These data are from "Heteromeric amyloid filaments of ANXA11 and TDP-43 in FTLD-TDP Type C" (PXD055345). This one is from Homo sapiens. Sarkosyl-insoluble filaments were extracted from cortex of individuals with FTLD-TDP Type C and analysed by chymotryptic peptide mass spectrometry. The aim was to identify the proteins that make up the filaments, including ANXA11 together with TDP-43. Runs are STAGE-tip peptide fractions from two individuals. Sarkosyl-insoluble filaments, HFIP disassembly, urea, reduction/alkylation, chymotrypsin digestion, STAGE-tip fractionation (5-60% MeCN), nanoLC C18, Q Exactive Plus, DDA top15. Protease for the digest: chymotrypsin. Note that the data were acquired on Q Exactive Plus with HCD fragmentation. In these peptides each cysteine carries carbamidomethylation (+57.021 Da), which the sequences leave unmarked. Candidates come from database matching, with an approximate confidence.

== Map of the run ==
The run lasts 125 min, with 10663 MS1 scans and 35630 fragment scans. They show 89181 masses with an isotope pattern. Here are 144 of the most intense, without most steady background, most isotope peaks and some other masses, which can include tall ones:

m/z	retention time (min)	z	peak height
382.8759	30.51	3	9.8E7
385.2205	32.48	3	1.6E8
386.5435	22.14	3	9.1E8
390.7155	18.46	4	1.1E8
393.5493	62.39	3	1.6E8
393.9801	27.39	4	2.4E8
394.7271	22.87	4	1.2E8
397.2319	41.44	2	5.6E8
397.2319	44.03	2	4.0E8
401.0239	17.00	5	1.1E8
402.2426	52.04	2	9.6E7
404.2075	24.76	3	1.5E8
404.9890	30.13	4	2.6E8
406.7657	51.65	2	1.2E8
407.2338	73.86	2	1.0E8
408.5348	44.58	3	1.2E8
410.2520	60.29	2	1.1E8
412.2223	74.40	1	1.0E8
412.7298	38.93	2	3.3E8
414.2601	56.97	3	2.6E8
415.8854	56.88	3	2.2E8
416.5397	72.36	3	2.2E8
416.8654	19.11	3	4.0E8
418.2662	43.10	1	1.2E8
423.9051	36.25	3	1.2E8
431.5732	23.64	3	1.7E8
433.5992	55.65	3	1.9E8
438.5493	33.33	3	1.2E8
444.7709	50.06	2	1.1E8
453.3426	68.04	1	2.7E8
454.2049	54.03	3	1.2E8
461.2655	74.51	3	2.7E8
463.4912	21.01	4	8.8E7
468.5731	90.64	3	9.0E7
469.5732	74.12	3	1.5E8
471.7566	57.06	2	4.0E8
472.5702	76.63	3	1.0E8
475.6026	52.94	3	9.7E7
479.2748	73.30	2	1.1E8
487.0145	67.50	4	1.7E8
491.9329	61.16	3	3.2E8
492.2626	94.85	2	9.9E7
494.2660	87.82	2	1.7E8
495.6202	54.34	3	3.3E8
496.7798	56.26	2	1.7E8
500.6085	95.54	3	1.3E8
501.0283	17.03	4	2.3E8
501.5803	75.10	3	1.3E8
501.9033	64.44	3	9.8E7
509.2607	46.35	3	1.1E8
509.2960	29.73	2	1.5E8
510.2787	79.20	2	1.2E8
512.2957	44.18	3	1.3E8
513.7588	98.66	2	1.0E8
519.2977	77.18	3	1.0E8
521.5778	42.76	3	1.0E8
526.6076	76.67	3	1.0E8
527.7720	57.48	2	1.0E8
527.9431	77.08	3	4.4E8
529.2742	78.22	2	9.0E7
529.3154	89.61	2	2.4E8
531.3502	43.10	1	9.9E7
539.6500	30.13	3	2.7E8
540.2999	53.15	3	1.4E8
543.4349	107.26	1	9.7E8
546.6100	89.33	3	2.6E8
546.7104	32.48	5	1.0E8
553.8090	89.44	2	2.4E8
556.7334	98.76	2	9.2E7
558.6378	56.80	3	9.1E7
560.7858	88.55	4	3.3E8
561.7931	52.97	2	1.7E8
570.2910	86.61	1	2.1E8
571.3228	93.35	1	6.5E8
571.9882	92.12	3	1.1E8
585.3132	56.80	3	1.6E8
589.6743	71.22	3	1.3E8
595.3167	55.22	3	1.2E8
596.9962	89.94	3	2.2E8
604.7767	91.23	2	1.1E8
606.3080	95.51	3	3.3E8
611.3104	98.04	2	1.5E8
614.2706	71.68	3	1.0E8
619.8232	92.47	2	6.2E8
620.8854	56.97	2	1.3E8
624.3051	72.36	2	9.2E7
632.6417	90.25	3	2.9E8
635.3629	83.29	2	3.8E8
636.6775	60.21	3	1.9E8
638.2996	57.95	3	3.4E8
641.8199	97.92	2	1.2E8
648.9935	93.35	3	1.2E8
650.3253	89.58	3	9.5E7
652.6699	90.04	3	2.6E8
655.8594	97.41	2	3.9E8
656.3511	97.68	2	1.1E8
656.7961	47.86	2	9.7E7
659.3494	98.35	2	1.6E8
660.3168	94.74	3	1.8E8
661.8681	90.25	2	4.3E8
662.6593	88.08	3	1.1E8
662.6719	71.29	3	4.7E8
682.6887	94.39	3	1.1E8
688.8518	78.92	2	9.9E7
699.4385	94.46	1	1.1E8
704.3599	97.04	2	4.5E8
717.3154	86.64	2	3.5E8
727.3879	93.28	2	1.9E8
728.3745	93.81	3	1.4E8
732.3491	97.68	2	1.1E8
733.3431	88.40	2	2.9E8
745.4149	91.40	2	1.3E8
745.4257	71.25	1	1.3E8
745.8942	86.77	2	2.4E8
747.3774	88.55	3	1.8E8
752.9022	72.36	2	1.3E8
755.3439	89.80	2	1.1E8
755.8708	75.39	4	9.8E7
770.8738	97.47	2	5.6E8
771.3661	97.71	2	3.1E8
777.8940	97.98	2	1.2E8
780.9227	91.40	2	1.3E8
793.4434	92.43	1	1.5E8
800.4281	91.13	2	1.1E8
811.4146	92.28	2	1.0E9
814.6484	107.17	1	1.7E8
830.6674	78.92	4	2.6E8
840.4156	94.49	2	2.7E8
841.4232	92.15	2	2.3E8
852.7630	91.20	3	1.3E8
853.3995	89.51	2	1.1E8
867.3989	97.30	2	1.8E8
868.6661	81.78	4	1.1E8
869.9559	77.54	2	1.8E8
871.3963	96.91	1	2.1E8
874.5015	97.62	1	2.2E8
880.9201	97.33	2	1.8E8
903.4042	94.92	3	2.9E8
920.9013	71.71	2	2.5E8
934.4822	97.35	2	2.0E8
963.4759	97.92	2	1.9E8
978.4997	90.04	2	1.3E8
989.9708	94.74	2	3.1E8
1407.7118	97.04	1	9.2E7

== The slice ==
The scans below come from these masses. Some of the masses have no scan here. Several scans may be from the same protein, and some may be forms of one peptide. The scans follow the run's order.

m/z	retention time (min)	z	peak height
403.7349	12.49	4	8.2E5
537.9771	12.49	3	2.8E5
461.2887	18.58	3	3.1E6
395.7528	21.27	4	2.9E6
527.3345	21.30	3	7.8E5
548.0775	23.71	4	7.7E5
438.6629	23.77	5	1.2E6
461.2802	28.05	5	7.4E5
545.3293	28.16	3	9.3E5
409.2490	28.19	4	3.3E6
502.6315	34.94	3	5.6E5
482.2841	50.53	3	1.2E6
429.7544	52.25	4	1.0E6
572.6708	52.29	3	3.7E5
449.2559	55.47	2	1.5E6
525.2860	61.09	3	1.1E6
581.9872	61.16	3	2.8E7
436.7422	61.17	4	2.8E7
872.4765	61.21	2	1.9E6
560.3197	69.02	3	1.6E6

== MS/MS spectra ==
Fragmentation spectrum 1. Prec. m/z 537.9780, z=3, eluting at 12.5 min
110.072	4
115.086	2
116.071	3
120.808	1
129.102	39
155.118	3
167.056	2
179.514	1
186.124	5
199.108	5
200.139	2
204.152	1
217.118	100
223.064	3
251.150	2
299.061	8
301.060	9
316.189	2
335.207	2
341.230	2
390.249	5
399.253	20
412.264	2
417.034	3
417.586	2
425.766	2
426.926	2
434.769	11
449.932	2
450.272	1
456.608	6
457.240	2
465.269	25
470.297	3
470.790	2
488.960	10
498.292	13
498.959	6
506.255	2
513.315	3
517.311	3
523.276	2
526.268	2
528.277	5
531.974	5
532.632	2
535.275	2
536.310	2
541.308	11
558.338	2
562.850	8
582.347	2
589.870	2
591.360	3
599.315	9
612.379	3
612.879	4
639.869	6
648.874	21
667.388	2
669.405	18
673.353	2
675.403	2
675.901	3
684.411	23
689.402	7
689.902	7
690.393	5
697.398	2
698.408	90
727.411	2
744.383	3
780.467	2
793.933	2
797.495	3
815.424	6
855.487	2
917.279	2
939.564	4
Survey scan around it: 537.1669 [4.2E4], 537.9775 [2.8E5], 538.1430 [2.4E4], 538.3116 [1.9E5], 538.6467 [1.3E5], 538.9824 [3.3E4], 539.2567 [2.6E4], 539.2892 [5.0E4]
Peaks accounted for: 217.118 y2 +PT, 316.189 y3 +V, 673.353 y7, 744.383 y8 +A, 815.424 y9 +A, 536.310 y11++ +KK, 341.230 b3 +LAR, 412.264 b4 +A, 541.308 b5 +E, 669.405 b6 +K, 335.207 b6++, 797.495 b7 +K, 399.253 b7++, 434.769 b8++ +A, 939.564 b9 +A, 470.297 b9++, 562.850 b11++ +GK, 591.360 b12++ +G, 648.874 b13++ +D, 698.408 b14++ +V, 199.108 y2-H2O, 780.467 b7-NH3, 390.249 b7-H2O++, 425.766 b8-H2O++, 582.347 b12-H2O++, 639.869 b13-H2O++, 689.402 b14-H2O++, 689.902 b14-NH3++, 513.315 a5, 531.974 p-H2O+++, 186.124 internal-GK, 200.139 internal-KA
Proposed peptides:
1) LARAEKKAAGKGDVPT: confident, 99%
Source protein: Large ribosomal subunit protein eL8 (RPL7A, P62424)

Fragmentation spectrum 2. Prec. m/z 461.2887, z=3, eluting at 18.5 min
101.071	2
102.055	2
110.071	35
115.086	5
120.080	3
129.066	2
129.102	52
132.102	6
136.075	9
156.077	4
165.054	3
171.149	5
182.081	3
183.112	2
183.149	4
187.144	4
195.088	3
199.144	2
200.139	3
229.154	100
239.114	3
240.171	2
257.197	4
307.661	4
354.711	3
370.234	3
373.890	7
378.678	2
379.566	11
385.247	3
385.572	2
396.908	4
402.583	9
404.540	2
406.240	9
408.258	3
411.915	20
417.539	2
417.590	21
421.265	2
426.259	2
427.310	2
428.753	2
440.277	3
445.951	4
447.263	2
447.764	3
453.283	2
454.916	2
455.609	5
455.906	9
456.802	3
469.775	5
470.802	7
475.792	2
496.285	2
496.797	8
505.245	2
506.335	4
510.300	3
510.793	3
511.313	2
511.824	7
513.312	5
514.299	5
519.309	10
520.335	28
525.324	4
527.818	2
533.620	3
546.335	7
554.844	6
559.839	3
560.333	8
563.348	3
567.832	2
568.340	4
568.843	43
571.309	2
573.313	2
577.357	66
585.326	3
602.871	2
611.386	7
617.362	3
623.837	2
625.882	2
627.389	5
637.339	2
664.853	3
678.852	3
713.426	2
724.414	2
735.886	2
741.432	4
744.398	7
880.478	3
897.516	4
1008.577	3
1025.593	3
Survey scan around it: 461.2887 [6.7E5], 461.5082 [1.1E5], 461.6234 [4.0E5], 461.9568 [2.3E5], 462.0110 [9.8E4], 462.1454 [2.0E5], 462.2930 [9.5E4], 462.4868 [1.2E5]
Peaks accounted for: 132.102 y1 +L, 229.154 y2 +P, 627.389 y11++, 257.197 b2 +KK, 129.102 b2++, 514.299 b4 +QE, 713.426 b6 +AK, 421.265 b7++ +K, 470.802 b8++ +V, 520.335 b9++ +V, 577.357 b10++ +N, 625.882 b11++ +P, 240.171 b2-NH3, 496.285 b4-H2O, 511.824 b9-NH3++, 568.843 b10-NH3++, 617.362 b11-NH3++, 455.609 p-NH3+++, 171.149 internal-VV-CO, 199.144 internal-VV, 200.139 internal-AK, 101.071 immonium Q, 102.055 immonium E
Proposed peptides:
1) KKQEAKKVVNPL: confident, 99%
Source protein: Large ribosomal subunit protein eL8 (RPL7A, P62424)

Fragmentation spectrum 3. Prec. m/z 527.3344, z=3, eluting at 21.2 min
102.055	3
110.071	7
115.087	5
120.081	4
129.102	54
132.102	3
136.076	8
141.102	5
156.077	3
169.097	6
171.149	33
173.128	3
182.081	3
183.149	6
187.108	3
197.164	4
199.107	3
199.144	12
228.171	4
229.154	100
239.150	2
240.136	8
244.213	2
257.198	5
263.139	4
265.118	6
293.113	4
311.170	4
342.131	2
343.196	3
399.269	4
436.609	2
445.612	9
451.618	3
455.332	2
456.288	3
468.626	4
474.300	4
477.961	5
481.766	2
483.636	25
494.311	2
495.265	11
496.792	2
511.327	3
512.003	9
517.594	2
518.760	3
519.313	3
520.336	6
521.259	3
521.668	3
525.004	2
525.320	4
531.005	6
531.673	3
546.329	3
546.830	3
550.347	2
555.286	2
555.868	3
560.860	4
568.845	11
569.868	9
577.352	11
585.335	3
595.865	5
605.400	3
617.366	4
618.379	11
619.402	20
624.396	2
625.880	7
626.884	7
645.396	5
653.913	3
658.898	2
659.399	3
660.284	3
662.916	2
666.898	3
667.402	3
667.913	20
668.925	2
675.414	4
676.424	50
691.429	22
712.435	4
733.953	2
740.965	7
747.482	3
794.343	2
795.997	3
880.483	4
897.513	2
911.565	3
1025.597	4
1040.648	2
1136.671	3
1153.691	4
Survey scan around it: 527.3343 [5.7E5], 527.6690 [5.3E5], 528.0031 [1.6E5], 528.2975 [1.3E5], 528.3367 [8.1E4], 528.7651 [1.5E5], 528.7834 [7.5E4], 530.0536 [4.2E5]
Relative to scan 2, this peptide measures about 198.14 Da heavier. Recurring here: that scan's y1 and y2. Moved by the same mass, divided by the ion's charge: scan 2's b2 to 455.332 (b4 here), b2++ to 228.171 (b4++ here), b4 to 712.435 (b6 here), b6 to 911.565 (b8 here), b7++ to 520.336 (b9++ here).
Peaks accounted for: 132.102 y1 +L, 229.154 y2 +P, 343.196 y3 +N, 399.269 y7++, 691.429 y12++, 740.965 y13++ +V, 494.311 y13+++, 199.144 b2 +VV, 455.332 b4 +KK, 228.171 b4++, 712.435 b6 +QE, 911.565 b8 +AK, 456.288 b8++, 520.336 b9++ +K, 569.868 b10++ +V, 619.402 b11++ +V, 676.424 b12++ +N, 618.379 y11-H2O++, 511.327 b9-H2O++, 560.860 b10-H2O++, 667.913 b12-NH3++, 171.149 a2, 257.198 internal-KK, 311.170 internal-VNP, 102.055 immonium E
Proposed peptides:
1) VVKKQEAKKVVNPL: confident, 99%
Source protein: Large ribosomal subunit protein eL8 (RPL7A, P62424)

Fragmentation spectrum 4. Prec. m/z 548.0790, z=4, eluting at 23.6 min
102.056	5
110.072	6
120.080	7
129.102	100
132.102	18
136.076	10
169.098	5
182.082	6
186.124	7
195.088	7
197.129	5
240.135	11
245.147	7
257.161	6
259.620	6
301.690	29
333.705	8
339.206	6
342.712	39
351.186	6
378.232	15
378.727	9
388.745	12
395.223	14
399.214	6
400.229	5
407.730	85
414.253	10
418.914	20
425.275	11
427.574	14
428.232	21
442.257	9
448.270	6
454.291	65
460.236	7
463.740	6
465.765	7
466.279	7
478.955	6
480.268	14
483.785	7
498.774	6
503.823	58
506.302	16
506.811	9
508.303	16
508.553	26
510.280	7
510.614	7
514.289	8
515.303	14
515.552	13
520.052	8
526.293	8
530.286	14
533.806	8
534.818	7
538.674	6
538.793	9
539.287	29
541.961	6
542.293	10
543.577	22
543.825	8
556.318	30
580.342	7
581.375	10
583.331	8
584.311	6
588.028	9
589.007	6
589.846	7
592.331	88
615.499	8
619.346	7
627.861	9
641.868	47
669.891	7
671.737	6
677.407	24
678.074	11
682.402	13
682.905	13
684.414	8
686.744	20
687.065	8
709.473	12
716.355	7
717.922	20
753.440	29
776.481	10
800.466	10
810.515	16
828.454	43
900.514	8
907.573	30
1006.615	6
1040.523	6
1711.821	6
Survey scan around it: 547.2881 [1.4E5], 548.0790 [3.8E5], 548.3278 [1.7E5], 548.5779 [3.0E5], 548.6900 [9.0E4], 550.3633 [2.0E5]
Peaks accounted for: 132.102 y1 +L, 425.275 y4 +PPV, 581.375 y5 +R, 709.473 y6 +K, 810.515 y7 +T, 907.573 y8 +P, 454.291 y8++, 503.823 y9++ +V, 589.846 y11++ +GD, 682.402 y13++ +GK, 717.922 y14++ +A, 478.955 y14+++, 753.440 y15++ +A, 588.028 y17+++ +KK, 428.232 b4, 556.318 b5 +K, 684.414 b6 +K, 342.712 b6++, 378.232 b7++ +A, 442.257 b9++ +AG, 506.302 b10++ +K, 534.818 b11++ +G, 592.331 b12++ +D, 395.223 b12+++, 641.868 b13++ +V, 589.007 b17+++, 686.744 b20+++ +PPV, 539.287 b5-NH3, 333.705 b6-H2O++, 583.331 b12-H2O++, 400.229 a4, 543.577 p-H2O++++, 543.825 p-NH3++++, 186.124 internal-GK, 197.129 internal-VP, 257.161 internal-AGK, 677.407 internal-PTKRPP, 102.056 immonium E, 682.905 y13++ 13C
Proposed peptides:
1) ARAEKKAAGKGDVPTKRPPVL: confident, 99%
Source protein: Large ribosomal subunit protein eL8 (RPL7A, P62424)

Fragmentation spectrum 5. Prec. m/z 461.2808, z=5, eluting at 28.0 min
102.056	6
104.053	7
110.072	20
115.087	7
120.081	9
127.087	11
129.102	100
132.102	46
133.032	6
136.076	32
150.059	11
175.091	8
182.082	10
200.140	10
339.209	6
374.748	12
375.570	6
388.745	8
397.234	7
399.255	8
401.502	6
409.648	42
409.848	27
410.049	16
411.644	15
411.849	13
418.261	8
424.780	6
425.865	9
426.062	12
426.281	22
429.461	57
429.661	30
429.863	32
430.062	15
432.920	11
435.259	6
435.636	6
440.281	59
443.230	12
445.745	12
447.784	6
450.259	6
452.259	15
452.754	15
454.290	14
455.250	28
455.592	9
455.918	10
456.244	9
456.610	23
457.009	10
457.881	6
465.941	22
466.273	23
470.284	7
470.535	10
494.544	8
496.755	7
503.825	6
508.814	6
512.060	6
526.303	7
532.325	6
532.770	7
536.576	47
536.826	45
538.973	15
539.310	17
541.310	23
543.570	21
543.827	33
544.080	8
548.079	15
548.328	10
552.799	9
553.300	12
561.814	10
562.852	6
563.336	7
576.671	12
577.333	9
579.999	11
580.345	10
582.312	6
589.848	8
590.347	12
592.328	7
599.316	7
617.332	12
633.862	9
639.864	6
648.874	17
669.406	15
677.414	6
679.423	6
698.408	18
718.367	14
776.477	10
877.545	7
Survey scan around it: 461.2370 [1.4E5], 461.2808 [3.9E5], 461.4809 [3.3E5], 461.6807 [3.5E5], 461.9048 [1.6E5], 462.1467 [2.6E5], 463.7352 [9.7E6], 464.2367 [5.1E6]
Relative to scan 4, this peptide measures about 113.08 Da heavier. Recurring here: that scan's y1, y8++, y9++ and y11++. Moved by the same mass, divided by the ion's charge: that scan's b4 to 541.310 (b5 here), b5 to 669.406 (b6 here), b6++ to 399.255 (b7++ here), b10++ to 562.852 (b11++ here), b12++ to 648.874 (b13++ here).
Peaks accounted for: 132.102 y1 +L, 454.290 y8++, 503.825 y9++ +V, 589.848 y11++ +GD, 541.310 b5, 669.406 b6 +K, 399.255 b7++ +K, 562.852 b11++, 375.570 b11+++, 648.874 b13++ +GD, 432.920 b13+++, 698.408 b14++ +V, 465.941 b14+++, 639.864 b13-H2O++, 457.881 p-NH3^5, 102.056 immonium E, 466.273 b14+++ 13C
Proposed peptides:
1) LARAEKKAAGKGDVPTKRPPVL: fairly confident, 90%
Source protein: Large ribosomal subunit protein eL8 (RPL7A, P62424)

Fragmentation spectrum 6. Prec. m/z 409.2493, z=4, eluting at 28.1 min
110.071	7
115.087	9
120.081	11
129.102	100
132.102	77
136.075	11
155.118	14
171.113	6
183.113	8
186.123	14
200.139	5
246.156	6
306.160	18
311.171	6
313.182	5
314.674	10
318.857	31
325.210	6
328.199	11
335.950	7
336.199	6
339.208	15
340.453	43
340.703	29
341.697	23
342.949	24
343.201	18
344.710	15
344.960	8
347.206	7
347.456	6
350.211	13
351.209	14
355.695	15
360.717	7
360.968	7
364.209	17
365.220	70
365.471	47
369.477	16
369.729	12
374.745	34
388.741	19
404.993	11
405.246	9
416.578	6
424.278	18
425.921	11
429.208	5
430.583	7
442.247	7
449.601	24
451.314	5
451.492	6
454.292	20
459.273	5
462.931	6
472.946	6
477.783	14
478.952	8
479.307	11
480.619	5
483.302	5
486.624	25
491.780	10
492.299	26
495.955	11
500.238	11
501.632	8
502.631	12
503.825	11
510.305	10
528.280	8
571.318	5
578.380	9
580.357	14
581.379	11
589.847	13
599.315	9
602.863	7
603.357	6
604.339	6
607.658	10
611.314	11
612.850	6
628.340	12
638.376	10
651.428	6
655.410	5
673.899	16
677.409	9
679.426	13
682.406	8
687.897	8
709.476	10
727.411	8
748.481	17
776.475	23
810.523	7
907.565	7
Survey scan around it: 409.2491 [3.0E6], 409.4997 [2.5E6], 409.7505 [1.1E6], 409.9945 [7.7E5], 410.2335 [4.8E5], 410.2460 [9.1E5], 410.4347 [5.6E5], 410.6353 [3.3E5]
Against scan 4, the neutral mass is about 555.32 Da lighter. Shared peaks include that scan's y6, y7, y8, y8++, y9++, y11++, y13++ and y14+++. Moved by the same mass, divided by the ion's charge: scan 4's b12++ to 314.674 (b7++ here), b13++ to 364.209 (b8++ here), b20+++ to 501.632 (b15+++ here).
Peaks accounted for: 132.102 y1 +L, 581.379 y5, 709.476 y6 +K, 810.523 y7 +T, 907.565 y8 +P, 454.292 y8++, 503.825 y9++ +V, 589.847 y11++ +GD, 682.406 y13++ +GK, 478.952 y14+++ +A, 502.631 y15+++ +A, 200.139 b2 +KA, 328.199 b4 +AG, 628.340 b7 +KGD, 314.674 b7++, 727.411 b8 +V, 364.209 b8++, 501.632 b15+++, 673.899 y13-NH3++, 183.113 b2-NH3, 311.171 b4-NH3, 611.314 b7-NH3, 306.160 b7-NH3++, 355.695 b8-NH3++, 404.993 p-NH3++++, 479.307 internal-KRPP, 483.302 internal-PTKR, 580.357 internal-PTKRP, 677.409 internal-PTKRPP, 405.246 p-NH3++++ 13C
Proposed peptides:
1) KAAGKGDVPTKRPPVL: confident, 99%
Source protein: Large ribosomal subunit protein eL8 (RPL7A, P62424)

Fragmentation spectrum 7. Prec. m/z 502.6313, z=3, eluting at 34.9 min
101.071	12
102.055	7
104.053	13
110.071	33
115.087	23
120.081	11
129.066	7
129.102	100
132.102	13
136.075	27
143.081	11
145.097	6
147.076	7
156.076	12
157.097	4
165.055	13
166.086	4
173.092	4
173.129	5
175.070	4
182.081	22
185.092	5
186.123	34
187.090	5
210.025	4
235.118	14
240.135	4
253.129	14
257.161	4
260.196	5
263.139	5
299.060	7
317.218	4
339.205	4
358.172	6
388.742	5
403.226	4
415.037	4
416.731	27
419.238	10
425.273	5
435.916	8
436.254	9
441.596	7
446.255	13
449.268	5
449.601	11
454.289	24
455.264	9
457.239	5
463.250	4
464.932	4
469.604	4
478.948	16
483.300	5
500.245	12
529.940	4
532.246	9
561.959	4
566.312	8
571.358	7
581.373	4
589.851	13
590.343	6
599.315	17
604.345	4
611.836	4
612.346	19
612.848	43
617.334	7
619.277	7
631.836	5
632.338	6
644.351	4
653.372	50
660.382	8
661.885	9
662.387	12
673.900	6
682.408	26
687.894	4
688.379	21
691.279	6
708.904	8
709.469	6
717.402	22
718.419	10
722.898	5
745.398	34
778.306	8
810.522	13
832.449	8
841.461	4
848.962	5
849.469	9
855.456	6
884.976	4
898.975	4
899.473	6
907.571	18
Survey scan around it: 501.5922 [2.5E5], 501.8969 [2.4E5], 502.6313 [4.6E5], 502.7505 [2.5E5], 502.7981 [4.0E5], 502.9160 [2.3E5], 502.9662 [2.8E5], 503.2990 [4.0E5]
Against scan 6, the neutral mass is about 128.10 Da lighter. Shared peaks include scan 6's y5, y6, y7, y8, y8++, y11++, y13++ and y14+++. Shifted by that mass: scan 6's b7 to 500.245 (b6 here), b8 to 599.315 (b7 here).
Peaks accounted for: 132.102 y1 +L, 425.273 y4 +PPV, 581.373 y5 +R, 709.469 y6 +K, 810.522 y7 +T, 907.571 y8 +P, 454.289 y8++, 589.851 y11++ +GDV, 682.408 y13++ +GK, 478.948 y14+++ +A, 143.081 b2 +AA, 500.245 b6, 599.315 b7 +V, 463.250 b10++ +PTK, 687.894 b14++, 673.900 y13-NH3++, 115.087 a2
Proposed peptides:
1) AAGKGDVPTKRPPVL: confident, 99%
Source protein: Large ribosomal subunit protein eL8 (RPL7A, P62424)

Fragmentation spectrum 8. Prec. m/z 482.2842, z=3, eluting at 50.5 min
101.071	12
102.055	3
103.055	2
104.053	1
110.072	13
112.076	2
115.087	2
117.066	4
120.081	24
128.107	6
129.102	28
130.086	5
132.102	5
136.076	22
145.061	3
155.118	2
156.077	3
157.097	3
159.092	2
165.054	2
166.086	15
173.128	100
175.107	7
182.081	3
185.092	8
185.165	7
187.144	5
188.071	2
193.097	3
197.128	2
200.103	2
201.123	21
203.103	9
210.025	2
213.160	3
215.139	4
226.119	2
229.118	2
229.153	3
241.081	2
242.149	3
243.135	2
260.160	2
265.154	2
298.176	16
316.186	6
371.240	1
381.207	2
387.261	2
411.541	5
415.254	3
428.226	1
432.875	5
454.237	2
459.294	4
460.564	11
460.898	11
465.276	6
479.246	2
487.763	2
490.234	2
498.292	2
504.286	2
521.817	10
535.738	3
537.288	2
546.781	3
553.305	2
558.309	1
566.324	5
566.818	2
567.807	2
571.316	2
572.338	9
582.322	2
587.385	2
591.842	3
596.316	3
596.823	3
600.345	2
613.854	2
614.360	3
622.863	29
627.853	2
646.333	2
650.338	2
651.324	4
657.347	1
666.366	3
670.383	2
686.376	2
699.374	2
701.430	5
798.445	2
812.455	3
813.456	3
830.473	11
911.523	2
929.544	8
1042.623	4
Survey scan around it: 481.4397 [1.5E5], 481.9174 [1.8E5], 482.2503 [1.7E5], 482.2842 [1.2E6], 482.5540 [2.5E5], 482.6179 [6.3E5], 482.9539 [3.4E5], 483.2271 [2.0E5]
Peaks accounted for: 132.102 y1 +L, 260.160 y2 +Q, 459.294 y4 +KA, 587.385 y5 +K, 701.430 y6 +N, 830.473 y7 +E, 929.544 y8 +V, 465.276 y8++, 1042.623 y9 +L, 521.817 y9++, 572.338 y10++ +T, 622.863 y11++ +T, 201.123 b2 +TV, 242.149 y2-H2O, 243.135 y2-NH3, 812.455 y7-H2O, 911.523 y8-H2O, 613.854 y11-H2O++, 498.292 b5-H2O, 173.128 a2, 298.176 internal-TTL-H2O, 316.186 internal-TTL, 371.240 internal-NKK, 415.254 internal-VTTL, 101.071 immonium Q, 102.055 immonium E, 614.360 y11-H2O++ 13C
Proposed peptides:
1) TVTTLVENKKAQL: confident, 99%
Source protein: Large ribosomal subunit protein eL8 (RPL7A, P62424)

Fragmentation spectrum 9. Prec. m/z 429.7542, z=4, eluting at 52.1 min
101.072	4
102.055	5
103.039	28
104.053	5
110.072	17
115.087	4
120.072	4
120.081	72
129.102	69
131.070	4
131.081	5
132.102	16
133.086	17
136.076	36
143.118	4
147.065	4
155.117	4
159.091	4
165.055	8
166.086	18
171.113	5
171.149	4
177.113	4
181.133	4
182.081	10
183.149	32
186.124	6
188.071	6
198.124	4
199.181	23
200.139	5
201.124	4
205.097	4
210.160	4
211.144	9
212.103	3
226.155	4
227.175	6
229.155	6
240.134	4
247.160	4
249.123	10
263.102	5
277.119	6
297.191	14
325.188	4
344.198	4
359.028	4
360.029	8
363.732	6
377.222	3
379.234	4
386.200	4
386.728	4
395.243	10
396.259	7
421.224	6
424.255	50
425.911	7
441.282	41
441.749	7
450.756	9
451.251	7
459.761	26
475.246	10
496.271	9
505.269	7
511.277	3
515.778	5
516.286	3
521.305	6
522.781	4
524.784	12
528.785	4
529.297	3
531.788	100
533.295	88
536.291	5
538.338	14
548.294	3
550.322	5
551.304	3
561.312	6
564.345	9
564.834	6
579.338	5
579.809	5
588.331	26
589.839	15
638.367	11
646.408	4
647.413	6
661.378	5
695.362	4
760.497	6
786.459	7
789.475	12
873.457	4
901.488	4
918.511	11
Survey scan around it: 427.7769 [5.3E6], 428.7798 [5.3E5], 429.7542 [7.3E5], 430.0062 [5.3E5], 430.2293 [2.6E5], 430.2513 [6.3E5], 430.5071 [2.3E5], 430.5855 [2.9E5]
Peaks accounted for: 166.086 y1 +F, 505.269 y4 +PKN, 661.378 y5 +R, 789.475 y6 +K, 395.243 y6++, 918.511 y7 +E, 459.761 y7++, 533.295 y8++ +F, 589.839 y9++ +L, 638.367 y10++ +P, 425.911 y10+++, 441.282 b4, 538.338 b5 +P, 263.102 y2-NH3, 386.728 y6-NH3++, 901.488 y7-NH3, 450.756 y7-H2O++, 451.251 y7-NH3++, 524.784 y8-NH3++, 210.160 b2-H2O, 211.144 b2-NH3, 155.117 b3-H2O++, 424.255 b4-NH3, 521.305 b5-NH3, 325.188 internal-NPL, 561.312 internal-FEKR, 102.055 immonium E, 120.081 immonium F
Proposed peptides:
1) KVVNPLFEKRPKNF: confident, 99%
Source protein: Large ribosomal subunit protein eL8 (RPL7A, P62424)

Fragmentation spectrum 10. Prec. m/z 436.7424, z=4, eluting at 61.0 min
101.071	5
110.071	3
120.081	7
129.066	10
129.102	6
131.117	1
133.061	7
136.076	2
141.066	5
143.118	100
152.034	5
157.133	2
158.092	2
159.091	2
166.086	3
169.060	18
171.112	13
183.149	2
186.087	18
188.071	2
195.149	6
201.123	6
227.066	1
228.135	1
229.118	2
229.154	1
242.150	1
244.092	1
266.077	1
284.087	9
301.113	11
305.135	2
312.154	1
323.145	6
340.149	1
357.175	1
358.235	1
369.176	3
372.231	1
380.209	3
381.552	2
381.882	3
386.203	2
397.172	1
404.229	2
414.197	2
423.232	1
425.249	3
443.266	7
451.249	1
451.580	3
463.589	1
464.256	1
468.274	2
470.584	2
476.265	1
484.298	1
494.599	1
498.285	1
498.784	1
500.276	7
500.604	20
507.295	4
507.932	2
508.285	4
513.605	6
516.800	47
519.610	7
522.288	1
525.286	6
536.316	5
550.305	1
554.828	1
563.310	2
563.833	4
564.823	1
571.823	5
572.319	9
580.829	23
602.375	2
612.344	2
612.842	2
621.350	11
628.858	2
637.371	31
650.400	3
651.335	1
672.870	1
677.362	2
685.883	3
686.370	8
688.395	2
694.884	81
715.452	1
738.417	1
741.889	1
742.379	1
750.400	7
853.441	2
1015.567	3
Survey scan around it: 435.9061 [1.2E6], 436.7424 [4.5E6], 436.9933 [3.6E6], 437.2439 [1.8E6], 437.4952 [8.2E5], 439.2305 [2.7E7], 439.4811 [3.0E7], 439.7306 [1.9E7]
Peaks accounted for: 166.086 y1 +F, 423.232 y3 +TR, 536.316 y4 +L, 651.335 y5 +D, 404.229 y6++ +R, 468.274 y7++ +K, 516.800 y8++ +P, 580.829 y9++ +Q, 637.371 y10++ +I, 425.249 y10+++, 694.884 y11++ +D, 463.589 y11+++, 525.286 y13+++ +GQ, 171.112 b2 +GI, 228.135 b3 +G, 1015.567 y8-NH3, 508.285 y8-NH3++, 571.823 y9-H2O++, 572.319 y9-NH3++, 628.858 y10-NH3++, 685.883 y11-H2O++, 686.370 y11-NH3++, 750.400 y12-NH3++, 143.118 a2, 158.092 internal-GQ-CO, 186.087 internal-GQ, 201.123 internal-DI-CO, 229.118 internal-DI, 242.150 internal-IQ, 244.092 internal-QD, 301.113 internal-GQD, 357.175 internal-QDI, 414.197 internal-IGQD, 101.071 immonium Q, 120.081 immonium F
Proposed peptides:
1) GIGQDIQPKRDLTRF: confident, 99%
Source protein: Large ribosomal subunit protein eL8 (RPL7A, P62424)

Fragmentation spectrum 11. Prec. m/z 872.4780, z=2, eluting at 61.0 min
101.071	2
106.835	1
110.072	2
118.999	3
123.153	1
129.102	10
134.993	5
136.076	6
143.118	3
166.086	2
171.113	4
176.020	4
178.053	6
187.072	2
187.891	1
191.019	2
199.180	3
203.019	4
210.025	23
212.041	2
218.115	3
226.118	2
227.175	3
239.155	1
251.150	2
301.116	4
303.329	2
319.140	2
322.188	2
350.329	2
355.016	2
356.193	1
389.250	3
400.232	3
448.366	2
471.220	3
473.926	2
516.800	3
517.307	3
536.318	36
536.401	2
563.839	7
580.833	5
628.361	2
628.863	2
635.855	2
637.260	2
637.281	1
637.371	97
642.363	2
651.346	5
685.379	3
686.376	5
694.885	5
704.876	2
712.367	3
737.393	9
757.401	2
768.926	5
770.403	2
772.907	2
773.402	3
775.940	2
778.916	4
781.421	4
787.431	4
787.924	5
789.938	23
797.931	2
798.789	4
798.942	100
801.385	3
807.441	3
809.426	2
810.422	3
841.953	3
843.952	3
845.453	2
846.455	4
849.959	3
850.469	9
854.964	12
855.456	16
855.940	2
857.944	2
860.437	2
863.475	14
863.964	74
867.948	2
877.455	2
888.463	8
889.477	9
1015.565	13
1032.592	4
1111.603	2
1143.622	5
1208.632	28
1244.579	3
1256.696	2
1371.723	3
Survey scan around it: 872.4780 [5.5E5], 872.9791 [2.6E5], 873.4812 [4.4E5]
The same neutral mass as scan 10, in a different charge state and at about the same time. The peaks in common include scan 10's b2, y1, y4, y5, y8++, y9++, y10++ and y11++.
Peaks accounted for: 166.086 y1 +F, 322.188 y2 +R, 536.318 y4 +LT, 651.346 y5 +D, 807.441 y6 +R, 1032.592 y8 +PK, 516.800 y8++, 580.833 y9++ +Q, 637.371 y10++ +I, 694.885 y11++ +D, 787.431 y13++ +GQ, 171.113 b2 +GI, 356.193 b4 +GQ, 471.220 b5 +D, 712.367 b7 +IQ, 1208.632 b11, 789.938 b14++ +LTR, 1015.565 y8-NH3, 1143.622 y9-NH3, 628.361 y10-H2O++, 628.863 y10-NH3++, 1371.723 y11-NH3, 686.376 y11-NH3++, 778.916 y13-NH3++, 781.421 b14-NH3++, 143.118 a2, 863.475 p-H2O++, 863.964 p-NH3++, 226.118 internal-QP, 301.116 internal-GQD, 400.232 internal-KRD, 101.071 immonium Q
Proposed peptides:
1) GIGQDIQPKRDLTRF: confident, 99%
Source protein: Large ribosomal subunit protein eL8 (RPL7A, P62424)

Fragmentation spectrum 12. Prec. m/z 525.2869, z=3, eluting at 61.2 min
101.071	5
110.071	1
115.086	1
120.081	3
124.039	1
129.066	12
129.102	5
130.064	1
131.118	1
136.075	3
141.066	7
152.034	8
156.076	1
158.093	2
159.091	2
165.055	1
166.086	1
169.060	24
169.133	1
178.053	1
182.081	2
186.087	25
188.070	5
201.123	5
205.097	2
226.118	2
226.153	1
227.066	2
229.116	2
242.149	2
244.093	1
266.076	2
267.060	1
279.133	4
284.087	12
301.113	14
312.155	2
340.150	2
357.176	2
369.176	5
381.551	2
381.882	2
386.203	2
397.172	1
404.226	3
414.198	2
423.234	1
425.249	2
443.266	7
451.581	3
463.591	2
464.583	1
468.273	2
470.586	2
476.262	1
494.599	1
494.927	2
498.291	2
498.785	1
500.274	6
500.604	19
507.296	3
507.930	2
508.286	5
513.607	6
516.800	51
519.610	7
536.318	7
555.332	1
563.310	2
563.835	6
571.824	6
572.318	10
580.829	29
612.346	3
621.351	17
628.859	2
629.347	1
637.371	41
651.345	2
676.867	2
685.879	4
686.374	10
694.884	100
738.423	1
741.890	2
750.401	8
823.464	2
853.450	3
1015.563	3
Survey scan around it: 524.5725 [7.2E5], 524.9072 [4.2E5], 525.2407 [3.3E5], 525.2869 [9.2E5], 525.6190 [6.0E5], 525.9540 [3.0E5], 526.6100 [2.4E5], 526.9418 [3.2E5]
Against scan 10, this peptide measures about 170.10 Da lighter. Recurring here: that scan's y6++, y7++, y8++, y9++, y10++, y10+++, y11++ and y11+++.
Peaks accounted for: 166.086 y1 +F, 423.234 y3 +TR, 536.318 y4 +L, 651.345 y5 +D, 404.226 y6++ +R, 468.273 y7++ +K, 516.800 y8++ +P, 580.829 y9++ +Q, 637.371 y10++ +I, 425.249 y10+++, 694.884 y11++ +D, 463.591 y11+++, 186.087 b2 +GQ, 301.113 b3 +D, 414.198 b4 +I, 1015.563 y8-NH3, 508.286 y8-NH3++, 571.824 y9-H2O++, 572.318 y9-NH3++, 628.859 y10-NH3++, 685.879 y11-H2O++, 686.374 y11-NH3++, 750.401 y12-NH3++, 169.060 b2-NH3, 284.087 b3-NH3, 397.172 b4-NH3, 158.093 a2, 386.203 a4, 519.610 p-NH3+++, 201.123 internal-DI-CO, 226.118 internal-QP, 226.153 internal-PK, 229.116 internal-DI, 242.149 internal-IQ, 244.093 internal-QD, 357.176 internal-QDI, 101.071 immonium Q, 120.081 immonium F
Proposed peptides:
1) GQDIQPKRDLTRF: confident, 99%
Source protein: Large ribosomal subunit protein eL8 (RPL7A, P62424)

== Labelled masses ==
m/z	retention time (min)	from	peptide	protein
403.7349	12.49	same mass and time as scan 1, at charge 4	LARAEKKAAGKGDVPT	RPL7A
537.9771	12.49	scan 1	LARAEKKAAGKGDVPT	RPL7A
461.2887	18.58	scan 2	KKQEAKKVVNPL	RPL7A
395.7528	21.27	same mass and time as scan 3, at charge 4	VVKKQEAKKVVNPL	RPL7A
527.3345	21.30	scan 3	VVKKQEAKKVVNPL	RPL7A
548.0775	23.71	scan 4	ARAEKKAAGKGDVPTKRPPVL	RPL7A
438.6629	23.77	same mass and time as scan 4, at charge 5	ARAEKKAAGKGDVPTKRPPVL	RPL7A
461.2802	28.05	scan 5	LARAEKKAAGKGDVPTKRPPVL	RPL7A
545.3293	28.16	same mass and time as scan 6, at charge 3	KAAGKGDVPTKRPPVL	RPL7A
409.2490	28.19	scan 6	KAAGKGDVPTKRPPVL	RPL7A
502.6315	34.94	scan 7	AAGKGDVPTKRPPVL	RPL7A
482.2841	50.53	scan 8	TVTTLVENKKAQL	RPL7A
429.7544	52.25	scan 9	KVVNPLFEKRPKNF	RPL7A
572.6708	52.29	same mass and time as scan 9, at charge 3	KVVNPLFEKRPKNF	RPL7A
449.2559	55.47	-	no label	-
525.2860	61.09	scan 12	GQDIQPKRDLTRF	RPL7A
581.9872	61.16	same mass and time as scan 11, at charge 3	GIGQDIQPKRDLTRF	RPL7A
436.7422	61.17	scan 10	GIGQDIQPKRDLTRF	RPL7A
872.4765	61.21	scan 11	GIGQDIQPKRDLTRF	RPL7A
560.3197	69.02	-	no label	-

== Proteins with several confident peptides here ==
- Scans 1, 2, 3, 4, 5, 6, 7, 8, 9, 10, 11 and 12: 11 peptides of Large ribosomal subunit protein eL8 (RPL7A, P62424). These scans cover residues 18-54, 115-136 and 142-154 of its 266 residues.